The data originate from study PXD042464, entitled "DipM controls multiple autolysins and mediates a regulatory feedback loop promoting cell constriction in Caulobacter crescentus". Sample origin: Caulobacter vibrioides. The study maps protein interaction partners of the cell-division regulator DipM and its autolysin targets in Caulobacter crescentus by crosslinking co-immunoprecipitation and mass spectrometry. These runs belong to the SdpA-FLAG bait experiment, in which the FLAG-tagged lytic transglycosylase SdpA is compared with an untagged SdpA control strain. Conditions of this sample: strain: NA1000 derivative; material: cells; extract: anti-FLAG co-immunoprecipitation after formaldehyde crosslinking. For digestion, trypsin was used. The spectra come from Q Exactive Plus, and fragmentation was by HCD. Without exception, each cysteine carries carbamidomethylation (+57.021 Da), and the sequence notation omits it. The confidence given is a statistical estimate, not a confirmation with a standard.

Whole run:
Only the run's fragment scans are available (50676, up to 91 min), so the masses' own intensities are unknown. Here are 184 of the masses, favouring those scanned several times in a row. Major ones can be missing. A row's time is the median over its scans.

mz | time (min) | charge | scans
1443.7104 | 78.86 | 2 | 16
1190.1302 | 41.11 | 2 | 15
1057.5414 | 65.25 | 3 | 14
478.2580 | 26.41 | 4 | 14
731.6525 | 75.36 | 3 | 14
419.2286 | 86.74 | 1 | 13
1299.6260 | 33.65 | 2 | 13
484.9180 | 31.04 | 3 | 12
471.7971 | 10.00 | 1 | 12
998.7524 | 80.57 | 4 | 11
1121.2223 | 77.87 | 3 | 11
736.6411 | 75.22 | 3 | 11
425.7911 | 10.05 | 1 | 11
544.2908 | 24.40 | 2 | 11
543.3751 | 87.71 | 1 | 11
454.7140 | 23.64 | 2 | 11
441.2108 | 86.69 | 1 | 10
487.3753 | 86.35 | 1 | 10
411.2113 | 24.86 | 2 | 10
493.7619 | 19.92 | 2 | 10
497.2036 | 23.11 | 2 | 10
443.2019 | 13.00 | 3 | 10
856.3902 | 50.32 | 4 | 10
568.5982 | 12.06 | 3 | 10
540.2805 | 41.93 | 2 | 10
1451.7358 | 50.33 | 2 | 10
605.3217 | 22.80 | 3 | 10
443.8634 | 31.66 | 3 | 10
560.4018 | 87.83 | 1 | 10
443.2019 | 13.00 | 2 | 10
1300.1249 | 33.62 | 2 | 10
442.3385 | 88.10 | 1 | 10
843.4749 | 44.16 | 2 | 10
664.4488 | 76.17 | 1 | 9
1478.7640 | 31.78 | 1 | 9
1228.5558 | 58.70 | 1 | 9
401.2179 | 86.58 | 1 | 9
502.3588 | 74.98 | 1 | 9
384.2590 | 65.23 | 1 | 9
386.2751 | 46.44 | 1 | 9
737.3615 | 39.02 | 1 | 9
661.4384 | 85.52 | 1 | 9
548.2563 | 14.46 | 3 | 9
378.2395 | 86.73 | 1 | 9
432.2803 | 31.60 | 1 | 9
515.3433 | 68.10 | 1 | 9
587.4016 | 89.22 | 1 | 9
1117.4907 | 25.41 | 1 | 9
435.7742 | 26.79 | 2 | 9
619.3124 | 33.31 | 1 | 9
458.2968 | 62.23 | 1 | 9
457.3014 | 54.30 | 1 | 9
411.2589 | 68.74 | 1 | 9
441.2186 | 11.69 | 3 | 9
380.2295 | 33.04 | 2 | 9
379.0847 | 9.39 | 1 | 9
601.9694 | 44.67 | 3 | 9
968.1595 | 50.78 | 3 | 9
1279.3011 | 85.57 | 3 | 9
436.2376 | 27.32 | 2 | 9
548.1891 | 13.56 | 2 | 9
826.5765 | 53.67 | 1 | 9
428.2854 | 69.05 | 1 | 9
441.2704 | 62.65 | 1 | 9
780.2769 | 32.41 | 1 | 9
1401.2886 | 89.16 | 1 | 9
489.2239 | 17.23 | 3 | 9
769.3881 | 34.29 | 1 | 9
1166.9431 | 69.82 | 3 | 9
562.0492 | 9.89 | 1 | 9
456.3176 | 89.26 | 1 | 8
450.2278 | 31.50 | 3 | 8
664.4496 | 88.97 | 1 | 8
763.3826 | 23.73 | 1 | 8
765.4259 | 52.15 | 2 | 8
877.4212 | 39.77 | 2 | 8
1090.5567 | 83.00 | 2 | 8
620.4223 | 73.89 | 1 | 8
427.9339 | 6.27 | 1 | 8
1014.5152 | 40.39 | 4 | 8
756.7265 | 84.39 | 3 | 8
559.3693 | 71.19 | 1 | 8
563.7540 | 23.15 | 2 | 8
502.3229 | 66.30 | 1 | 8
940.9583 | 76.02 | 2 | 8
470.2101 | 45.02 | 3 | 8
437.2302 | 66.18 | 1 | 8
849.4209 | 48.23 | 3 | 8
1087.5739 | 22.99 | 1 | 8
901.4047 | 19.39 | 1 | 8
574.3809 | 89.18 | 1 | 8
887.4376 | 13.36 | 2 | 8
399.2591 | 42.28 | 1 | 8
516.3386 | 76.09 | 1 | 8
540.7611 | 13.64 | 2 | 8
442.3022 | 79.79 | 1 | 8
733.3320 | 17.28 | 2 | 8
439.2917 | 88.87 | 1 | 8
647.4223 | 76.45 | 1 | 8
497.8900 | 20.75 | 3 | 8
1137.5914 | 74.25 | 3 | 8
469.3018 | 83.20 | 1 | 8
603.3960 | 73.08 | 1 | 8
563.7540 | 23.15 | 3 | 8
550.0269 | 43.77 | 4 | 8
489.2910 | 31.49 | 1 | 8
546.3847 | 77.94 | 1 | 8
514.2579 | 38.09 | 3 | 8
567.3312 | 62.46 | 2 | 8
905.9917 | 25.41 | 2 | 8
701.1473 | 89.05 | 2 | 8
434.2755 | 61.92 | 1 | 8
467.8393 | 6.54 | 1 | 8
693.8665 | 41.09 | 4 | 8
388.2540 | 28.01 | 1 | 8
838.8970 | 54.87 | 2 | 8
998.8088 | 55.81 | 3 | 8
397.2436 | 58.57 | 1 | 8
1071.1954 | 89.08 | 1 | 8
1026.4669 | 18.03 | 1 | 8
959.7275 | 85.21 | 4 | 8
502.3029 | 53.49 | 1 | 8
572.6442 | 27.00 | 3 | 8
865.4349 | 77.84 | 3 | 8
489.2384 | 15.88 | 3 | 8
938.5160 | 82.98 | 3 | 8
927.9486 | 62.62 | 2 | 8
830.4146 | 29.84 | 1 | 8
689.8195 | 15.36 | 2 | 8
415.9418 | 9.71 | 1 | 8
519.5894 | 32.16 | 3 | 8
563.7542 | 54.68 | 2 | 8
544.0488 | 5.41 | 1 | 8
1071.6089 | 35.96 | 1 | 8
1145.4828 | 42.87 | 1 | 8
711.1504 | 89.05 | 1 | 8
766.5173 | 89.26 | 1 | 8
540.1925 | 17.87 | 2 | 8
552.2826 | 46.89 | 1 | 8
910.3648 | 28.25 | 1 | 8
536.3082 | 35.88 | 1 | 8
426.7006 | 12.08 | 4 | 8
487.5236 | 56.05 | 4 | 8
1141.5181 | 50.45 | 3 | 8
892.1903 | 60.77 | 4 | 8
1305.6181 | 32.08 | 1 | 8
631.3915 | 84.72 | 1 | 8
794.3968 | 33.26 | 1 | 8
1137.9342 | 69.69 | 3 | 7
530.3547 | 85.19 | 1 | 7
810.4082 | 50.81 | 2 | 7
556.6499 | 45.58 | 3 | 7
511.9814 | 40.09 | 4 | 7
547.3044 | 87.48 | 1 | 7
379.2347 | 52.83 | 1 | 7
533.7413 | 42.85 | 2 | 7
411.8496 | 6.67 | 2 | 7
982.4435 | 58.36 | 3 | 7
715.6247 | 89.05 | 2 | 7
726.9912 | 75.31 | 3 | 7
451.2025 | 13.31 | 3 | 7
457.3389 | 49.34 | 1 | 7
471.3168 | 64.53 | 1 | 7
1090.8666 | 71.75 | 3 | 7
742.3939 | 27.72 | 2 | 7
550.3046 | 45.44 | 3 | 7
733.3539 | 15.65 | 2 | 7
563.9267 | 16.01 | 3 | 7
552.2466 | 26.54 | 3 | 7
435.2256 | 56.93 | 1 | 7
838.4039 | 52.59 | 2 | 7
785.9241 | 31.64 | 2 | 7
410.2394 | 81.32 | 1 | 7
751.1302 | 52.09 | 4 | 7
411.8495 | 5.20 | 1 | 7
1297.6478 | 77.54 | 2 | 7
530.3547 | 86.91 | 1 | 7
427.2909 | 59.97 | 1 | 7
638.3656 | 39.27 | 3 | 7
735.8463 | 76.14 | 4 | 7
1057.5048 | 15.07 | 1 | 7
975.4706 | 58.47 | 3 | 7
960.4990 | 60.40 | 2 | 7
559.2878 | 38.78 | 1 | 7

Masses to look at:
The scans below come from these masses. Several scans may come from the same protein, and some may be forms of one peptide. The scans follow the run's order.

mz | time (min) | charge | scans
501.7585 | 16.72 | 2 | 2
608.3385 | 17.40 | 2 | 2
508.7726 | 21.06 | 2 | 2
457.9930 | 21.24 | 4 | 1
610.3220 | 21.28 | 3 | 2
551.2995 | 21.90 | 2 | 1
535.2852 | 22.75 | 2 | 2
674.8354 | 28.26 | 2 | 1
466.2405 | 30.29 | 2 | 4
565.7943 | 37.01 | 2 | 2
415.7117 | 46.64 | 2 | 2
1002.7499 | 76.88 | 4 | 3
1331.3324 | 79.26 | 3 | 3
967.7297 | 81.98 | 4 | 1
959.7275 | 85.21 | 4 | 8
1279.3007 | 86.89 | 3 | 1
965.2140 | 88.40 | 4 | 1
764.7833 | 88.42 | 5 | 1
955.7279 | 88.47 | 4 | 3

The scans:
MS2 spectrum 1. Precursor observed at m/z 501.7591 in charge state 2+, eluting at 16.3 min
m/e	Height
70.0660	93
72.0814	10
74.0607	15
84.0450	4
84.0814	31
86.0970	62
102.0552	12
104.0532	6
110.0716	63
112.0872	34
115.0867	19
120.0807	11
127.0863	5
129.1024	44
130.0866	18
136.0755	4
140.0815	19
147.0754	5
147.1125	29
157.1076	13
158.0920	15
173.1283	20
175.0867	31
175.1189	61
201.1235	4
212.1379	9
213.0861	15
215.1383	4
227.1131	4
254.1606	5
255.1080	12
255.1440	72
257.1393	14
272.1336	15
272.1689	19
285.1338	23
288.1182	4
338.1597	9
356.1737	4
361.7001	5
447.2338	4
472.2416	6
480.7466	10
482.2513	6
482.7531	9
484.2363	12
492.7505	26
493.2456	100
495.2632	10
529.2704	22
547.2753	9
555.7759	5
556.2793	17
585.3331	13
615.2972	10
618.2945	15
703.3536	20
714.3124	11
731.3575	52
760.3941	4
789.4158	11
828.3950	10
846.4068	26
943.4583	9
Leading candidate: RDLSGW[Oxidation]PR
Certainty: probable
From: Soluble lytic murein transglycosylase SdpA (sdpA, A0A0H3C7P1)
Fragment matches: y1 at 175.12; y2 at 272.17; y5 at 618.29; y7 at 846.41; b2 at 272.13; b5 at 529.27; b7 at 828.40; y1-H2O at 157.11; y1-NH3 at 158.09; y2-H2O at 254.16; y2-NH3 at 255.14; b2-NH3 at 255.11; b6-NH3 at 714.31; parent-H2O²⁺ at 492.75; parent-NH3²⁺ at 493.25; internal LS-CO at 173.13; internal LS at 201.12; Imm-P at 70.07; Imm-L/I at 86.10; Imm-R-NH3 at 112.09

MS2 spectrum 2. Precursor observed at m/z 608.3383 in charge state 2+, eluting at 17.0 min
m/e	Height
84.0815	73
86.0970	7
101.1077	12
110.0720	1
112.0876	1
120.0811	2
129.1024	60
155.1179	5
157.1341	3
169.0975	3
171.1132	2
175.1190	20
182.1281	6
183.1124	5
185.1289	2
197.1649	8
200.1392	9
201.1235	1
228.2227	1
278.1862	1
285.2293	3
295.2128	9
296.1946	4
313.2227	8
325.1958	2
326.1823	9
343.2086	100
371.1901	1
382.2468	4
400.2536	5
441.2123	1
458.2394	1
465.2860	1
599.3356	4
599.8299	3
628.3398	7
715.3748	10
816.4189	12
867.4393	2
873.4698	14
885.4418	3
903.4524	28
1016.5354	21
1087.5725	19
Leading candidate: KALSTSGLDPAR
Certainty: secure
From: Soluble lytic murein transglycosylase SdpA (sdpA, A0A0H3C7P1)
Fragment matches: y1 at 175.12; y3 at 343.21; y4 at 458.24; y6 at 628.34; y7 at 715.37; y8 at 816.42; y9 at 903.45; y10 at 1016.54; y11 at 1087.57; b2 at 200.14; b3 at 313.22; b4 at 400.25; b9 at 873.47; y3-H2O at 325.20; y3-NH3 at 326.18; y4-NH3 at 441.21; y9-H2O at 885.44; b2-H2O at 182.13; b2-NH3 at 183.11; b3-H2O at 295.21; b3-NH3 at 296.19; b4-H2O at 382.25; a1 at 101.11; a3 at 285.23; parent-H2O²⁺ at 599.34; parent-NH3²⁺ at 599.83; internal AL-CO at 157.13; internal PA at 169.10; internal GL at 171.11; internal AL at 185.13; internal LS at 201.12; Imm-K-NH3 at 84.08; Imm-L/I at 86.10; Imm-R-NH3 at 112.09

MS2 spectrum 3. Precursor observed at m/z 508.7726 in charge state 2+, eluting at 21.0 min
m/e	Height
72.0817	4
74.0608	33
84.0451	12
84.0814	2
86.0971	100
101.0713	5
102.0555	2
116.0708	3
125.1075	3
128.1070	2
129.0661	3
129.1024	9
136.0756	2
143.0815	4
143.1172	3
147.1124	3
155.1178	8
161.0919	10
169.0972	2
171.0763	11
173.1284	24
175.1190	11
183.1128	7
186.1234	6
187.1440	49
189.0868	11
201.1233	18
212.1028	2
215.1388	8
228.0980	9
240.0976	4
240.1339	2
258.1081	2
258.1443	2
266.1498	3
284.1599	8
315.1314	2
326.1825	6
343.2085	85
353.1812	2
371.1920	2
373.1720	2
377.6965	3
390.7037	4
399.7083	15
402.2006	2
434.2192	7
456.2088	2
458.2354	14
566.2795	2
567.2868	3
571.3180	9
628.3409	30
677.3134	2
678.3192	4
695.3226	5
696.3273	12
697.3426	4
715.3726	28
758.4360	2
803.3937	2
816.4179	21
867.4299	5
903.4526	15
Against scan 2, the neutral mass is about 199.13 Da lighter. Recurring here: scan 2's y1, y3, y4, y6, y7, y8 and y9. Moved by the same mass: that scan's b4 to 201.12 (b2 here).
Leading candidate: LSTSGLDPAR
Certainty: secure
From: Soluble lytic murein transglycosylase SdpA (sdpA, A0A0H3C7P1)
Fragment matches: y1 at 175.12; y3 at 343.21; y4 at 458.24; y5 at 571.32; y6 at 628.34; y7 at 715.37; y8 at 816.42; y9 at 903.45; b2 at 201.12; y3-NH3 at 326.18; y8-H2O²⁺ at 399.71; b2-H2O at 183.11; b3-H2O at 284.16; b4-H2O at 371.19; a2 at 173.13; internal ST-CO at 161.09; internal PA at 169.10; internal ST-H2O at 171.08; internal ST at 189.09; internal SGL-H2O at 240.13; internal SGL at 258.14; internal SGLD at 373.17; Imm-T at 74.06; Imm-L/I at 86.10

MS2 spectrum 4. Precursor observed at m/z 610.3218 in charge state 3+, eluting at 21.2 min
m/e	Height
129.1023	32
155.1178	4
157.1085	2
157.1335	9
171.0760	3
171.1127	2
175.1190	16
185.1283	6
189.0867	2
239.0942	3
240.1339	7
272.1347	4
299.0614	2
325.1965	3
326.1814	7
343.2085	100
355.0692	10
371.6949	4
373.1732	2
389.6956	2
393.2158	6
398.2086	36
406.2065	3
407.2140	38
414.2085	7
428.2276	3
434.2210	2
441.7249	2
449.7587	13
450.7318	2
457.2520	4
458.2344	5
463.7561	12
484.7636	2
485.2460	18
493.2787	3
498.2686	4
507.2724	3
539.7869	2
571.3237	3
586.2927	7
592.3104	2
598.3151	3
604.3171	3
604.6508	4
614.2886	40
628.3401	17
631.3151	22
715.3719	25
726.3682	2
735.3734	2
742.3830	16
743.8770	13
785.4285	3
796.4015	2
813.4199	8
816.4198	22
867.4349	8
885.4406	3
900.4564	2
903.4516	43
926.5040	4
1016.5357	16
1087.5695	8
Against scan 2, the neutral mass is about 613.28 Da heavier. Recurring here: that scan's y3, y4, y6, y7, y8, y9, y10 and y11. Shifted by that mass: that scan's b2 to 813.42 (b8 here), b3 to 926.50 (b9 here).
Leading candidate: RDAAAEKALSTSGLDPAR
Certainty: secure
From: Soluble lytic murein transglycosylase SdpA (sdpA, A0A0H3C7P1)
Fragment matches: y1 at 175.12; y3 at 343.21; y4 at 458.23; y5 at 571.32; y6 at 628.34; y7 at 715.37; y8 at 816.42; y9 at 903.45; y10 at 1016.54; y11 at 1087.57; b2 at 272.13; b4 at 414.21; b5 at 485.25; b6 at 614.29; b7 at 742.38; b7²⁺ at 371.69; b8 at 813.42; b8²⁺ at 407.21; b9 at 926.50; b9²⁺ at 463.76; b10²⁺ at 507.27; b15²⁺ at 743.88; y1-H2O at 157.11; y3-H2O at 325.20; y3-NH3 at 326.18; y9-H2O at 885.44; b8-H2O²⁺ at 398.21; b10-H2O²⁺ at 498.27; b12-H2O²⁺ at 592.31; a5 at 457.25; a6 at 586.29; a8 at 785.43; parent-H2O³⁺ at 604.32; parent-NH3³⁺ at 604.65; internal AL-CO at 157.13; internal ST-H2O at 171.08; internal GL at 171.11; internal AL at 185.13; internal ST at 189.09; internal SGLD at 373.17

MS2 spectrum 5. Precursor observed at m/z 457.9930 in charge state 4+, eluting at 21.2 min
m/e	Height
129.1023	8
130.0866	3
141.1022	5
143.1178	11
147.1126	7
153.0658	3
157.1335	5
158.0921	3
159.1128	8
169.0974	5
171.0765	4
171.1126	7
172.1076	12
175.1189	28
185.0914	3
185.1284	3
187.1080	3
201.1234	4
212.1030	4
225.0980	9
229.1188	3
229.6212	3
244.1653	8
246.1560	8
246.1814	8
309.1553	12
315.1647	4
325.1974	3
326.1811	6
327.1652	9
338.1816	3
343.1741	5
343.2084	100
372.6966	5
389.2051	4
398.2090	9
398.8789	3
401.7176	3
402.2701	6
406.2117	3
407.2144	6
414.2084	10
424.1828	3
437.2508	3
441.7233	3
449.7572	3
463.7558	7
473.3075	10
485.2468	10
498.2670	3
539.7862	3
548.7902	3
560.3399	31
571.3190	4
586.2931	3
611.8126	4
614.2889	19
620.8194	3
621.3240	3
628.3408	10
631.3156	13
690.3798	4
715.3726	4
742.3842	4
Same neutral mass as scan 4, at another charge and at about the same time. Shared peaks include scan 4's b7, b8²⁺, b9²⁺, y1, y3, y5, y6 and y7.
Leading candidate: RDAAAEKALSTSGLDPAR
Certainty: secure
From: Soluble lytic murein transglycosylase SdpA (sdpA, A0A0H3C7P1)
Fragment matches: y1 at 175.12; y2 at 246.16; y3 at 343.21; y3²⁺ at 172.11; y4²⁺ at 229.62; y5 at 571.32; y6 at 628.34; y7 at 715.37; b3 at 343.17; b4 at 414.21; b5 at 485.25; b6 at 614.29; b7 at 742.38; b8²⁺ at 407.21; b9²⁺ at 463.76; y1-NH3 at 158.09; y3-H2O at 325.20; y3-NH3 at 326.18; b8-H2O²⁺ at 398.21; b10-H2O²⁺ at 498.27; b11-H2O²⁺ at 548.79; b13-H2O²⁺ at 620.82; a6 at 586.29; internal PA-CO at 141.10; internal GL-CO at 143.12; internal AL-CO at 157.13; internal PA at 169.10; internal GL at 171.11; internal AL at 185.13; internal LS at 201.12; internal LD at 229.12; internal LSTS at 389.21; b13-H2O²⁺ 13C at 621.32

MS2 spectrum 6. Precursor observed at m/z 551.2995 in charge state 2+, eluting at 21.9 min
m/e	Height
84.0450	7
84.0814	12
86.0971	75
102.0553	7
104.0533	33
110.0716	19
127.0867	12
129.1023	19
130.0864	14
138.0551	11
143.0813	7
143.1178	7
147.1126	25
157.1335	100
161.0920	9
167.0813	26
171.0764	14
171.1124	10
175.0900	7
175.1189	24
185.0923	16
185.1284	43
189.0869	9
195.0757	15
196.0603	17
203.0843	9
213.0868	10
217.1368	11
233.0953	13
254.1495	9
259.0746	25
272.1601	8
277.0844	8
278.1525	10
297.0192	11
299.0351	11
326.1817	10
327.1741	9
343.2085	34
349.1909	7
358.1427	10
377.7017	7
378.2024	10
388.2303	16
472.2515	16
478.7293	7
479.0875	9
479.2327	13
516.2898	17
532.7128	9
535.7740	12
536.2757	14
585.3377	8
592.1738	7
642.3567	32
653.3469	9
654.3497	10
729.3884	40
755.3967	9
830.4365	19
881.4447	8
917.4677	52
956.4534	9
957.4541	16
Leading candidate: not identified

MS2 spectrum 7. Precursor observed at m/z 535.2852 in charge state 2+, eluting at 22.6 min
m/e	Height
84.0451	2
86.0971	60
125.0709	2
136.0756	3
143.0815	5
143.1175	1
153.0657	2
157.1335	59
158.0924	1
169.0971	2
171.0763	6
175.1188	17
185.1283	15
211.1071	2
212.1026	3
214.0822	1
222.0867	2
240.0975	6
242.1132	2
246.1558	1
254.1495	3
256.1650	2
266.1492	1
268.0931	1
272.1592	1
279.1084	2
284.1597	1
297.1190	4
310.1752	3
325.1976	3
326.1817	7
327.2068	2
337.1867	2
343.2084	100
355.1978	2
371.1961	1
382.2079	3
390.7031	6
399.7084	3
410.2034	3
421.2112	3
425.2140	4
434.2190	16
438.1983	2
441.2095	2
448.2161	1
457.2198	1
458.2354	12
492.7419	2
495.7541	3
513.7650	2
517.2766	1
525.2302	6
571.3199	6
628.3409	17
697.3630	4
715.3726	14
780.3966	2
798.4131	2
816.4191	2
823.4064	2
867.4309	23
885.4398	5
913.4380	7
Relative to scan 3, this peptide measures about 53.03 Da heavier. The peaks in common include scan 3's y1, y3, y4, y5, y6 and y7.
Leading candidate: ALST[Dehydrated]SGLDPAR
Certainty: probable
From: Soluble lytic murein transglycosylase SdpA (sdpA, A0A0H3C7P1)
Fragment matches: y1 at 175.12; y2 at 246.16; y3 at 343.21; y4 at 458.24; y5 at 571.32; y6 at 628.34; y7 at 715.37; y8 at 798.41; y8²⁺ at 399.71; y9 at 885.44; b2 at 185.13; b3 at 272.16; b4 at 355.20; y1-NH3 at 158.09; y3-H2O at 325.20; y3-NH3 at 326.18; y4-NH3 at 441.21; y7-H2O at 697.36; y8-H2O at 780.40; y8-H2O²⁺ at 390.70; y9-H2O at 867.43; y9-H2O²⁺ at 434.22; b3-H2O at 254.15; b4-H2O at 337.19; a2 at 157.13; internal ST[Dehydrated]-CO at 143.08; internal ST[Dehydrated]-H2O at 153.07; internal PA at 169.10; internal ST[Dehydrated] at 171.08; internal LST[Dehydrated]-H2O at 266.15; internal LST[Dehydrated] at 284.16; Imm-L/I at 86.10

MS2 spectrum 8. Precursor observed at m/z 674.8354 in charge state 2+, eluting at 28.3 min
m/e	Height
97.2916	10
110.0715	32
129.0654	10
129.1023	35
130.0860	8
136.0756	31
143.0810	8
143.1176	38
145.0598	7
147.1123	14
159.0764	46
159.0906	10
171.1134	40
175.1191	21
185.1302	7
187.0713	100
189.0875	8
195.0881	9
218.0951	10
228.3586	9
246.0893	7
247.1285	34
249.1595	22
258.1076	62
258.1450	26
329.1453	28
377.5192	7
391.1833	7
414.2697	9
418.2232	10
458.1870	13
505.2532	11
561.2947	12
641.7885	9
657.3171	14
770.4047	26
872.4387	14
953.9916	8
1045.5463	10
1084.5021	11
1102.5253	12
Leading candidate: DAAAEKALSTSGLD
Certainty: secure
From: Soluble lytic murein transglycosylase SdpA (sdpA, A0A0H3C7P1)
Fragment matches: y2 at 247.13; y4 at 391.18; b2 at 187.07; b3 at 258.11; b4 at 329.15; b5 at 458.19; b7 at 657.32; b8 at 770.40; b12 at 1102.53; a2 at 159.08; internal AA at 143.08; internal GL-CO at 143.12; internal SG at 145.06; internal GL at 171.11; internal AL at 185.13; internal ST at 189.09; internal EK at 258.15

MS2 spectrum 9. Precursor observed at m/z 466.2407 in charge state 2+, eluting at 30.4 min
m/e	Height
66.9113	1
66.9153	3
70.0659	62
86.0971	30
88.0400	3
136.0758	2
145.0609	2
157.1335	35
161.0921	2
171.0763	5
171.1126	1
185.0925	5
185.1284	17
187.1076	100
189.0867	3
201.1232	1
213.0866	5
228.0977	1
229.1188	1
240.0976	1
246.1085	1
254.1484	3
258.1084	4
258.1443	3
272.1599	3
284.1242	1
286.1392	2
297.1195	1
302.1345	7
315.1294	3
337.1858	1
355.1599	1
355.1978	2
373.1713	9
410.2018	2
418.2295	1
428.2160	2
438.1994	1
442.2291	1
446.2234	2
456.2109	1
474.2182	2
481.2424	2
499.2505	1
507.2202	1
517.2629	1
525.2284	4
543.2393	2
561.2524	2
Leading candidate: ALSTSGLDPA
Certainty: secure
From: Soluble lytic murein transglycosylase SdpA (sdpA, A0A0H3C7P1)
Fragment matches: y2 at 187.11; y3 at 302.13; b2 at 185.13; b3 at 272.16; b6 at 517.26; y3-H2O at 284.12; b3-H2O at 254.15; b4-H2O at 355.20; b5-H2O at 442.23; b6-H2O at 499.25; a2 at 157.13; internal SG at 145.06; internal ST-CO at 161.09; internal ST-H2O at 171.08; internal GL at 171.11; internal DP-CO at 185.09; internal ST at 189.09; internal LS at 201.12; internal DP at 213.09; internal TSG-H2O at 228.10; internal LD at 229.12; internal TSG at 246.11; internal SGL at 258.14; internal GLD at 286.14; internal SGLD at 373.17; Imm-P at 70.07; Imm-L/I at 86.10; Imm-D at 88.04

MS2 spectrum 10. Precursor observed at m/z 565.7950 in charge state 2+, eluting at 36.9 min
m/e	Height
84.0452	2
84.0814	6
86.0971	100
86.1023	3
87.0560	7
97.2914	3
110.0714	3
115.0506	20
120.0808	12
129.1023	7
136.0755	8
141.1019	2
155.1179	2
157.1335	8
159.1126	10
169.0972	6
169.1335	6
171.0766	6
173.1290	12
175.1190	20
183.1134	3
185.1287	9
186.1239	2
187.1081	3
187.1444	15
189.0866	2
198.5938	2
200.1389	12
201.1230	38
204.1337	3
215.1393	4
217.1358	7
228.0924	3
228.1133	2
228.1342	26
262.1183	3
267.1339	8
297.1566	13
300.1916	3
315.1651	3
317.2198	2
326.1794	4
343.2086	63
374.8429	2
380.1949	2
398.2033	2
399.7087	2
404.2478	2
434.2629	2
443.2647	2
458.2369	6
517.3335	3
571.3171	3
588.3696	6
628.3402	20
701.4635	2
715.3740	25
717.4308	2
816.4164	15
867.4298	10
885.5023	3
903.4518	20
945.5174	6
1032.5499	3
Against scan 7, the neutral mass is about 61.02 Da heavier. The peaks in common include scan 7's y1, y3, y4, y5, y6 and y7.
Leading candidate: [Carbamyl]-ALSTSGLDPAR
Certainty: probable
From: Soluble lytic murein transglycosylase SdpA (sdpA, A0A0H3C7P1)
Fragment matches: y1 at 175.12; y3 at 343.21; y4 at 458.24; y5 at 571.32; y6 at 628.34; y7 at 715.37; y8 at 816.42; y9 at 903.45; b1 at 115.05; b2 at 228.13; b3 at 315.17; y3-NH3 at 326.18; y8-H2O²⁺ at 399.71; b3-H2O at 297.16; b4-H2O at 398.20; b9-H2O at 867.43; a1 at 87.06; a2 at 200.14; internal PA-CO at 141.10; internal PA at 169.10; internal ST-H2O at 171.08; internal LS-CO at 173.13; internal LS-H2O at 183.11; internal ST at 189.09; internal LS at 201.12; Imm-L/I at 86.10

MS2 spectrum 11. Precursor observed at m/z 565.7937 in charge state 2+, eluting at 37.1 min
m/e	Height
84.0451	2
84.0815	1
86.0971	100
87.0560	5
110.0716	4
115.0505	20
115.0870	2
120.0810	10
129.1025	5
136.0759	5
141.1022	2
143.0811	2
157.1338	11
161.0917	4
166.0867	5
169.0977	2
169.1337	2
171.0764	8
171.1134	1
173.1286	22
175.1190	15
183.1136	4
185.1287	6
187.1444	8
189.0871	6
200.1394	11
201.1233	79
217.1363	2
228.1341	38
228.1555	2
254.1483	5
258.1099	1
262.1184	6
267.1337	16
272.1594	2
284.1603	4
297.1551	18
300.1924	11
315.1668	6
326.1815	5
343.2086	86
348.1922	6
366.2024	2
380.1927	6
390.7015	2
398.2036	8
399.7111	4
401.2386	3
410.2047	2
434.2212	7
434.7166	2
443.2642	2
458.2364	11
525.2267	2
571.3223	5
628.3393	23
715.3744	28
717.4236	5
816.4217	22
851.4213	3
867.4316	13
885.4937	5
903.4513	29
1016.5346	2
The same precursor as scan 10 and at about the same time. The peaks in common include scan 10's y1, y3, y4, y5, y6, y7, y8 and y9.
Leading candidate: [Carbamyl]-ALSTSGLDPAR
Certainty: probable
From: Soluble lytic murein transglycosylase SdpA (sdpA, A0A0H3C7P1)
Fragment matches: y1 at 175.12; y3 at 343.21; y4 at 458.24; y5 at 571.32; y6 at 628.34; y7 at 715.37; y8 at 816.42; y9 at 903.45; y10 at 1016.53; b1 at 115.05; b2 at 228.13; b3 at 315.17; y3-NH3 at 326.18; y8-H2O²⁺ at 399.71; b3-H2O at 297.16; b4-H2O at 398.20; a1 at 87.06; a2 at 200.14; internal PA-CO at 141.10; internal ST-CO at 161.09; internal PA at 169.10; internal ST-H2O at 171.08; internal GL at 171.11; internal LS-CO at 173.13; internal LS-H2O at 183.11; internal ST at 189.09; internal LS at 201.12; Imm-L/I at 86.10

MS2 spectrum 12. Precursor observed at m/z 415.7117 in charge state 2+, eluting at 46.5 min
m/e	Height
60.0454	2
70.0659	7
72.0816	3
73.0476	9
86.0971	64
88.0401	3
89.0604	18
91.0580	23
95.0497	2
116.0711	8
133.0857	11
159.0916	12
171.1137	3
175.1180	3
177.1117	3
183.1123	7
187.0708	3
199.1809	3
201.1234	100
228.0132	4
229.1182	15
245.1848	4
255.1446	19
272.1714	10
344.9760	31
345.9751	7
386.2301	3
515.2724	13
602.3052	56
Leading candidate: DLSGWPR
Certainty: secure
From: Soluble lytic murein transglycosylase SdpA (sdpA, A0A0H3C7P1)
Fragment matches: y1 at 175.12; y2 at 272.17; y4 at 515.27; y5 at 602.31; b2 at 229.12; y2-NH3 at 255.14; a1 at 88.04; a2 at 201.12; Imm-S at 60.05; Imm-P at 70.07; Imm-L/I at 86.10; Imm-W at 159.09

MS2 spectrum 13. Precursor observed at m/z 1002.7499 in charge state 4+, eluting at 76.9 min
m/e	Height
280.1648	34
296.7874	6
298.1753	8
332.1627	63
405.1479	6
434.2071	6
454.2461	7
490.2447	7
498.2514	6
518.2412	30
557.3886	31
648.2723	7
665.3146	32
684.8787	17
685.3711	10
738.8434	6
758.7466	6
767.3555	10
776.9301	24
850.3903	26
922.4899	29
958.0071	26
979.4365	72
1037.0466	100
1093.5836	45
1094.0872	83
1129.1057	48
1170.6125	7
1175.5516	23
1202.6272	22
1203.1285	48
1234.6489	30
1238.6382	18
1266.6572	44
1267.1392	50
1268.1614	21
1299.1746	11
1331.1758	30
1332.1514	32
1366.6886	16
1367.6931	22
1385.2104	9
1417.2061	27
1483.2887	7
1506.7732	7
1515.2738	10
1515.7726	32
Leading candidate: M[Oxidation]IAWFGGAEPVTAEGAM[Oxidation]ALASAYQAIGQNPQATDLIRR
Certainty: probable
From: Soluble lytic murein transglycosylase SdpA (sdpA, A0A0H3C7P1)
Fragment matches: y4 at 557.39; y12²⁺ at 684.88; y14²⁺ at 776.93; y16²⁺ at 922.49; y17²⁺ at 958.01; y19²⁺ at 1037.05; y20²⁺ at 1093.58; y21²⁺ at 1129.11; y22²⁺ at 1202.63; y24²⁺ at 1266.66; y25²⁺ at 1331.18; y26²⁺ at 1366.69; y27²⁺ at 1417.21; y29²⁺ at 1515.27; b3 at 332.16; b4 at 518.24; b5 at 665.31; b8 at 850.39; b9 at 979.44; b11 at 1175.55; y24-CH4SO²⁺ at 1234.65; y25-CH4SO²⁺ at 1299.17; y27-CH4SO²⁺ at 1385.21; y29-NH3²⁺ at 1506.77; b4-CH4SO at 454.25; a4 at 490.24; internal PVT-H2O at 280.16; internal PVT at 298.18; internal PVTAE at 498.25; y20²⁺ 13C at 1094.09; y22²⁺ 13C at 1203.13; y29²⁺ 13C at 1515.77

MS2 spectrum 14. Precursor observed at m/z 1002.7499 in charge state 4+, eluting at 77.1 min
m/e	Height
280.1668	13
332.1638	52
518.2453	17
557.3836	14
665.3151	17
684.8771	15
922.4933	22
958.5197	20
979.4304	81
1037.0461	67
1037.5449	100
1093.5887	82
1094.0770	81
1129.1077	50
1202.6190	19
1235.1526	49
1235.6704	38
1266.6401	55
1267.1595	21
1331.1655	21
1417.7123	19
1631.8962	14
The same precursor as scan 13 and at about the same time. Shared peaks include scan 13's y12²⁺, y16²⁺, y19²⁺, y20²⁺, y21²⁺, y22²⁺, y24²⁺ and y25²⁺.
Leading candidate: M[Oxidation]IAWFGGAEPVTAEGAM[Oxidation]ALASAYQAIGQNPQATDLIRR
Certainty: probable
From: Soluble lytic murein transglycosylase SdpA (sdpA, A0A0H3C7P1)
Fragment matches: y4 at 557.38; y12²⁺ at 684.88; y16²⁺ at 922.49; y19²⁺ at 1037.05; y20²⁺ at 1093.59; y21²⁺ at 1129.11; y22²⁺ at 1202.62; y24²⁺ at 1266.64; y25²⁺ at 1331.17; b3 at 332.16; b4 at 518.25; b5 at 665.32; b9 at 979.43; y19²⁺ 13C at 1037.54

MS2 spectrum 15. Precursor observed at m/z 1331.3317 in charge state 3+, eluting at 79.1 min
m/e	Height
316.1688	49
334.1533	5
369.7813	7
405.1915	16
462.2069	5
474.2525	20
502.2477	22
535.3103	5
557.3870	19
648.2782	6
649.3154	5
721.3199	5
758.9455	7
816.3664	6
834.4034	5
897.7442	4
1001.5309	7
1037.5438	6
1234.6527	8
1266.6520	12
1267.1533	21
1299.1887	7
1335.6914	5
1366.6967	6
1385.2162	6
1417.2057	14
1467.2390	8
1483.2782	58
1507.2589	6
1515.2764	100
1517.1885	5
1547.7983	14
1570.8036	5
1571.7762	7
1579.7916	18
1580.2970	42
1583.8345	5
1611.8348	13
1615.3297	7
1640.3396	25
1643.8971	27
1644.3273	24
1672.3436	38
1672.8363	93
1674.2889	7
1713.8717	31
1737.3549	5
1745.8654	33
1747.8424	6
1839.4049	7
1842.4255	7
Against scan 13, the neutral mass is about 16.00 Da lighter. The peaks in common include scan 13's y4, y24²⁺, y26²⁺, y27²⁺ and y29²⁺. Moved by the same mass: that scan's b3 to 316.17, b4 to 502.25, b5 to 649.32, b8 to 834.40.
Leading candidate: MIAWFGGAEPVTAEGAM[Oxidation]ALASAYQAIGQNPQATDLIRR
Certainty: probable
From: Soluble lytic murein transglycosylase SdpA (sdpA, A0A0H3C7P1)
Fragment matches: y4 at 557.39; y9²⁺ at 535.31; y18²⁺ at 1001.53; y24²⁺ at 1266.65; y26²⁺ at 1366.70; y27²⁺ at 1417.21; y29²⁺ at 1515.28; y30²⁺ at 1579.79; y31²⁺ at 1615.33; y33²⁺ at 1672.34; y34²⁺ at 1745.87; b3 at 316.17; b4 at 502.25; b5 at 649.32; b8 at 834.40; y24-CH4SO²⁺ at 1234.65; y27-CH4SO²⁺ at 1385.22; y29-CH4SO²⁺ at 1483.28; y30-CH4SO²⁺ at 1547.80; y30-H2O²⁺ at 1570.80; y33-CH4SO²⁺ at 1640.34; y34-CH4SO²⁺ at 1713.87; y34-NH3²⁺ at 1737.35; a4 at 474.25; internal WF at 334.15; internal AWF at 405.19; y24²⁺ 13C at 1267.15; y30²⁺ 13C at 1580.30; y33²⁺ 13C at 1672.84

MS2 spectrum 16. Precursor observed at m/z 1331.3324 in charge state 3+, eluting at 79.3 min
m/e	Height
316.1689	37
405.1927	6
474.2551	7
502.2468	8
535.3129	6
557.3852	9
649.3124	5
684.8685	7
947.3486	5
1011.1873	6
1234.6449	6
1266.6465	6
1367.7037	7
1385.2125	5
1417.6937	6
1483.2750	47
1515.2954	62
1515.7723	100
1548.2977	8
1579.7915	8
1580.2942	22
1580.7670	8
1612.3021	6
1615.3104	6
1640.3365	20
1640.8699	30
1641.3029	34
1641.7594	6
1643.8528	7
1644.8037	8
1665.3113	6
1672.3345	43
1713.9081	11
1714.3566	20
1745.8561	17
The same precursor as scan 15 and at about the same time. Recurring here: that scan's b5, y4, y9²⁺, y24²⁺, y30²⁺, y31²⁺, y33²⁺ and y34²⁺.
Leading candidate: MIAWFGGAEPVTAEGAM[Oxidation]ALASAYQAIGQNPQATDLIRR
Certainty: probable
From: Soluble lytic murein transglycosylase SdpA (sdpA, A0A0H3C7P1)
Fragment matches: y4 at 557.39; y9²⁺ at 535.31; y12²⁺ at 684.87; y24²⁺ at 1266.65; y30²⁺ at 1579.79; y31²⁺ at 1615.31; y33²⁺ at 1672.33; y34²⁺ at 1745.86; b3 at 316.17; b4 at 502.25; b5 at 649.31; y24-CH4SO²⁺ at 1234.64; y33-CH4SO²⁺ at 1640.34; a4 at 474.26; internal AWF at 405.19; y30²⁺ 13C at 1580.29

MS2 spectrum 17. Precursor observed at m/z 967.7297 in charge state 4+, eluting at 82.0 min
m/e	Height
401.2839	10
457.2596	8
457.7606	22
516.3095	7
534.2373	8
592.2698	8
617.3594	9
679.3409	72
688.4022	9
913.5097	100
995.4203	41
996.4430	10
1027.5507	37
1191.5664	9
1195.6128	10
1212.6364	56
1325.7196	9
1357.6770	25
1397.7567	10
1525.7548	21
Leading candidate: MIAW[Dioxidation]FGGAEPVTAEGAM[Oxidation]ALASAYQAIGQNPQATDLIR
Certainty: outside chance
Also possible: M[Dioxidation]IAWFGGAEPVTAEGAM[Oxidation]ALASAYQAIGQNPQATDLIR (outside chance)
The peaks do not settle the modification site.
From: Soluble lytic murein transglycosylase SdpA (sdpA, A0A0H3C7P1), if the peptide is right
Fragment matches (top candidate): y3 at 401.28; y4 at 516.31; y5 at 617.36; y6 at 688.40; y8 at 913.51; y8²⁺ at 457.26; y9 at 1027.55; y11 at 1212.64; y12 at 1325.72; b4 at 534.24; b9 at 995.42; b11 at 1191.57; y11-NH3 at 1195.61

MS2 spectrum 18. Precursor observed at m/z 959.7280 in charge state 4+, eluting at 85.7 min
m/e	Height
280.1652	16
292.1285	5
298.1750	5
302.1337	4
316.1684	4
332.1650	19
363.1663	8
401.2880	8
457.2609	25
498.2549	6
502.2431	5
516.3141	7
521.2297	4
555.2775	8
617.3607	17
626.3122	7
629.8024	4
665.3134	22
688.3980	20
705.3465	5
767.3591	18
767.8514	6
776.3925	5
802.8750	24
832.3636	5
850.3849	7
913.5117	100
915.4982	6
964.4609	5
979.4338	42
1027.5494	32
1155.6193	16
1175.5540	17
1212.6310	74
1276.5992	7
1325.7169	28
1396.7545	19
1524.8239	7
Compared with scan 13, this peptide measures about 172.09 Da lighter. Recurring here: that scan's b3, b5, b8, b9 and b11.
Leading candidate: M[Oxidation]IAWFGGAEPVTAEGAMALASAYQAIGQNPQATDLIR
Certainty: probable
From: Soluble lytic murein transglycosylase SdpA (sdpA, A0A0H3C7P1)
Fragment matches: y3 at 401.29; y4 at 516.31; y5 at 617.36; y6 at 688.40; y8 at 913.51; y8²⁺ at 457.26; y9 at 1027.55; y10 at 1155.62; y11 at 1212.63; y12 at 1325.72; y13 at 1396.75; y14 at 1524.82; b3 at 332.17; b5 at 665.31; b8 at 850.38; b9 at 979.43; b11 at 1175.55; b12 at 1276.60; internal PVT-H2O at 280.17; internal YQ at 292.13; internal PVT at 298.18; internal TAE at 302.13; internal MAL at 316.17; internal AYQ at 363.17; internal PVTAE at 498.25; internal PVTAEG at 555.28; internal PQATDL at 626.31

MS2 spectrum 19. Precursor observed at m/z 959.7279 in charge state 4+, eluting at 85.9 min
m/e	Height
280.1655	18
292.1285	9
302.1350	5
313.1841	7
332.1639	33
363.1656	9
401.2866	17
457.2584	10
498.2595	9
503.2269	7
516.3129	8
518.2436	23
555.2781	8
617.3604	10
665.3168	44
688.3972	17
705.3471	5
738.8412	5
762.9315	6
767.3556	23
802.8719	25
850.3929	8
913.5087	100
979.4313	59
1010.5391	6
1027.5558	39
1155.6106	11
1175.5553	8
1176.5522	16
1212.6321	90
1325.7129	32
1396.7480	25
Same precursor as scan 18 and at about the same time. Shared peaks include that scan's y6, y8, y8²⁺, y9, y10, y11, y12 and y13.
Leading candidate: M[Oxidation]IAWFGGAEPVTAEGAMALASAYQAIGQNPQATDLIR
Certainty: probable
From: Soluble lytic murein transglycosylase SdpA (sdpA, A0A0H3C7P1)
Fragment matches: y3 at 401.29; y4 at 516.31; y5 at 617.36; y6 at 688.40; y8 at 913.51; y8²⁺ at 457.26; y9 at 1027.56; y10 at 1155.61; y11 at 1212.63; y12 at 1325.71; y13 at 1396.75; b3 at 332.16; b4 at 518.24; b5 at 665.32; b8 at 850.39; b9 at 979.43; b11 at 1175.56; internal YQ at 292.13; internal TAE at 302.14; internal QAI at 313.18; internal AYQ at 363.17; internal PVTAEG at 555.28

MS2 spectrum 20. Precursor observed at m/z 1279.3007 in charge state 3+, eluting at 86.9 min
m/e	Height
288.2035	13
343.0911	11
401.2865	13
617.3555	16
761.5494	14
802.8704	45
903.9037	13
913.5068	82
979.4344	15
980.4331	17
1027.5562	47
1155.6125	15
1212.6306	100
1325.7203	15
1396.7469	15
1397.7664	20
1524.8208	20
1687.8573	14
Same neutral mass as scan 19, at another charge. Recurring here: scan 19's y3, y5, y8, y9, y10, y11, y12 and y13.
Leading candidate: M[Oxidation]IAWFGGAEPVTAEGAMALASAYQAIGQNPQATDLIR
Certainty: probable
From: Soluble lytic murein transglycosylase SdpA (sdpA, A0A0H3C7P1)
Fragment matches: y2 at 288.20; y3 at 401.29; y5 at 617.36; y8 at 913.51; y9 at 1027.56; y10 at 1155.61; y11 at 1212.63; y12 at 1325.72; y13 at 1396.75; y14 at 1524.82; y15 at 1687.86; b9 at 979.43; b9 13C at 980.43

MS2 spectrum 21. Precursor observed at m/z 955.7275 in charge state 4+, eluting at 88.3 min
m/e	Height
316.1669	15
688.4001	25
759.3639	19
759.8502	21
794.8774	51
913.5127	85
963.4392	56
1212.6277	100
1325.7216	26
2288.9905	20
Compared with scan 20, this peptide measures about 16.00 Da lighter. The peaks in common include that scan's y8, y11 and y12. Shifted by that mass: scan 20's b9 to 963.44.
Leading candidate: MIAWFGGAEPVTAEGAMALASAYQAIGQNPQATDLIR
Certainty: uncertain
From: Soluble lytic murein transglycosylase SdpA (sdpA, A0A0H3C7P1), if the peptide is right
Fragment matches: y6 at 688.40; y8 at 913.51; y11 at 1212.63; y12 at 1325.72; b3 at 316.17; b9 at 963.44

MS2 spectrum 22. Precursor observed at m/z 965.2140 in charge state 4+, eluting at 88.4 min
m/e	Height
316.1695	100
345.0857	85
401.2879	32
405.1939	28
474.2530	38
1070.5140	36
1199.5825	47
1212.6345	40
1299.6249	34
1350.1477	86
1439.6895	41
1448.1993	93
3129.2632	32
Leading candidate: MIAWFGGAEPVTAEGAMALASAYQAIGQNPQATDLIR plus a calcium ion in place of two protons (+37.947 Da), site not determined
Certainty: uncertain
From: Soluble lytic murein transglycosylase SdpA (sdpA, A0A0H3C7P1), if the peptide is right
Fragment matches: y3 at 401.29; y23²⁺ at 1199.58; y25²⁺ at 1299.62; y26²⁺ at 1350.15; y28²⁺ at 1448.20; b3 at 316.17; y28-NH3²⁺ at 1439.69; internal AWF at 405.19

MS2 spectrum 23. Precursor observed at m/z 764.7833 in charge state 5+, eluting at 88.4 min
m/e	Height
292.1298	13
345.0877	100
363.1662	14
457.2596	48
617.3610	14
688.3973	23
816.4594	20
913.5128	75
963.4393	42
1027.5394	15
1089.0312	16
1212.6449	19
Relative to scan 20, this peptide measures about 16.00 Da lighter. Shared peaks include that scan's y5, y8 and y11. Moved by the same mass: scan 20's b9 to 963.44.
Leading candidate: MIAWFGGAEPVTAEGAMALASAYQAIGQNPQATDLIR
Certainty: uncertain
From: Soluble lytic murein transglycosylase SdpA (sdpA, A0A0H3C7P1), if the peptide is right
Fragment matches: y5 at 617.36; y6 at 688.40; y7 at 816.46; y8 at 913.51; y8²⁺ at 457.26; y11 at 1212.64; b9 at 963.44; internal YQ at 292.13; internal AYQ at 363.17

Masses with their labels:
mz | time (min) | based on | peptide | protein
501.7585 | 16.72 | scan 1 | RDLSGW[Oxidation]PR | sdpA
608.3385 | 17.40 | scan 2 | KALSTSGLDPAR | sdpA
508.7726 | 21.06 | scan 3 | LSTSGLDPAR | sdpA
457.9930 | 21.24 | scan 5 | RDAAAEKALSTSGLDPAR | sdpA
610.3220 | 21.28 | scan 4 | RDAAAEKALSTSGLDPAR | sdpA
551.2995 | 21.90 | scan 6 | unlabelled | -
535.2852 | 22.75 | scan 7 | ALST[Dehydrated]SGLDPAR | sdpA
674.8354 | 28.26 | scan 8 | DAAAEKALSTSGLD | sdpA
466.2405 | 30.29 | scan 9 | ALSTSGLDPA | sdpA
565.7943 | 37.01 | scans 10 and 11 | [Carbamyl]-ALSTSGLDPAR | sdpA
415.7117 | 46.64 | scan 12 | DLSGWPR | sdpA
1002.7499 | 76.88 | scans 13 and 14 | M[Oxidation]IAWFGGAEPVTAEGAM[Oxidation]ALASAYQAIGQNPQATDLIRR | sdpA
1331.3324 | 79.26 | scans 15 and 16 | MIAWFGGAEPVTAEGAM[Oxidation]ALASAYQAIGQNPQATDLIRR | sdpA
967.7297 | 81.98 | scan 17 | MIAW[Dioxidation]FGGAEPVTAEGAM[Oxidation]ALASAYQAIGQNPQATDLIR (only a guess) | sdpA, if the peptide is right
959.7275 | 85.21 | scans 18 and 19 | M[Oxidation]IAWFGGAEPVTAEGAMALASAYQAIGQNPQATDLIR | sdpA
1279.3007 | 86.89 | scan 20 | M[Oxidation]IAWFGGAEPVTAEGAMALASAYQAIGQNPQATDLIR | sdpA
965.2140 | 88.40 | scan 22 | MIAWFGGAEPVTAEGAMALASAYQAIGQNPQATDLIR plus a calcium ion in place of two protons (+37.947 Da), site not determined (only a guess) | sdpA, if the peptide is right
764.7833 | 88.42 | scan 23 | MIAWFGGAEPVTAEGAMALASAYQAIGQNPQATDLIR (uncertain) | sdpA, if the peptide is right
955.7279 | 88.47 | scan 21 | MIAWFGGAEPVTAEGAMALASAYQAIGQNPQATDLIR (uncertain) | sdpA, if the peptide is right

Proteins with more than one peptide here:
- Scans 1, 2, 3, 4, 5, 7, 8, 9, 10, 11, 12, 13, 14, 15, 16, 18, 19 and 20: 10 peptides of Soluble lytic murein transglycosylase SdpA (sdpA, A0A0H3C7P1). These scans cover residues 112-119 and 123-178 of its 699 residues. Scans 17, 21, 22 and 23 may belong here too.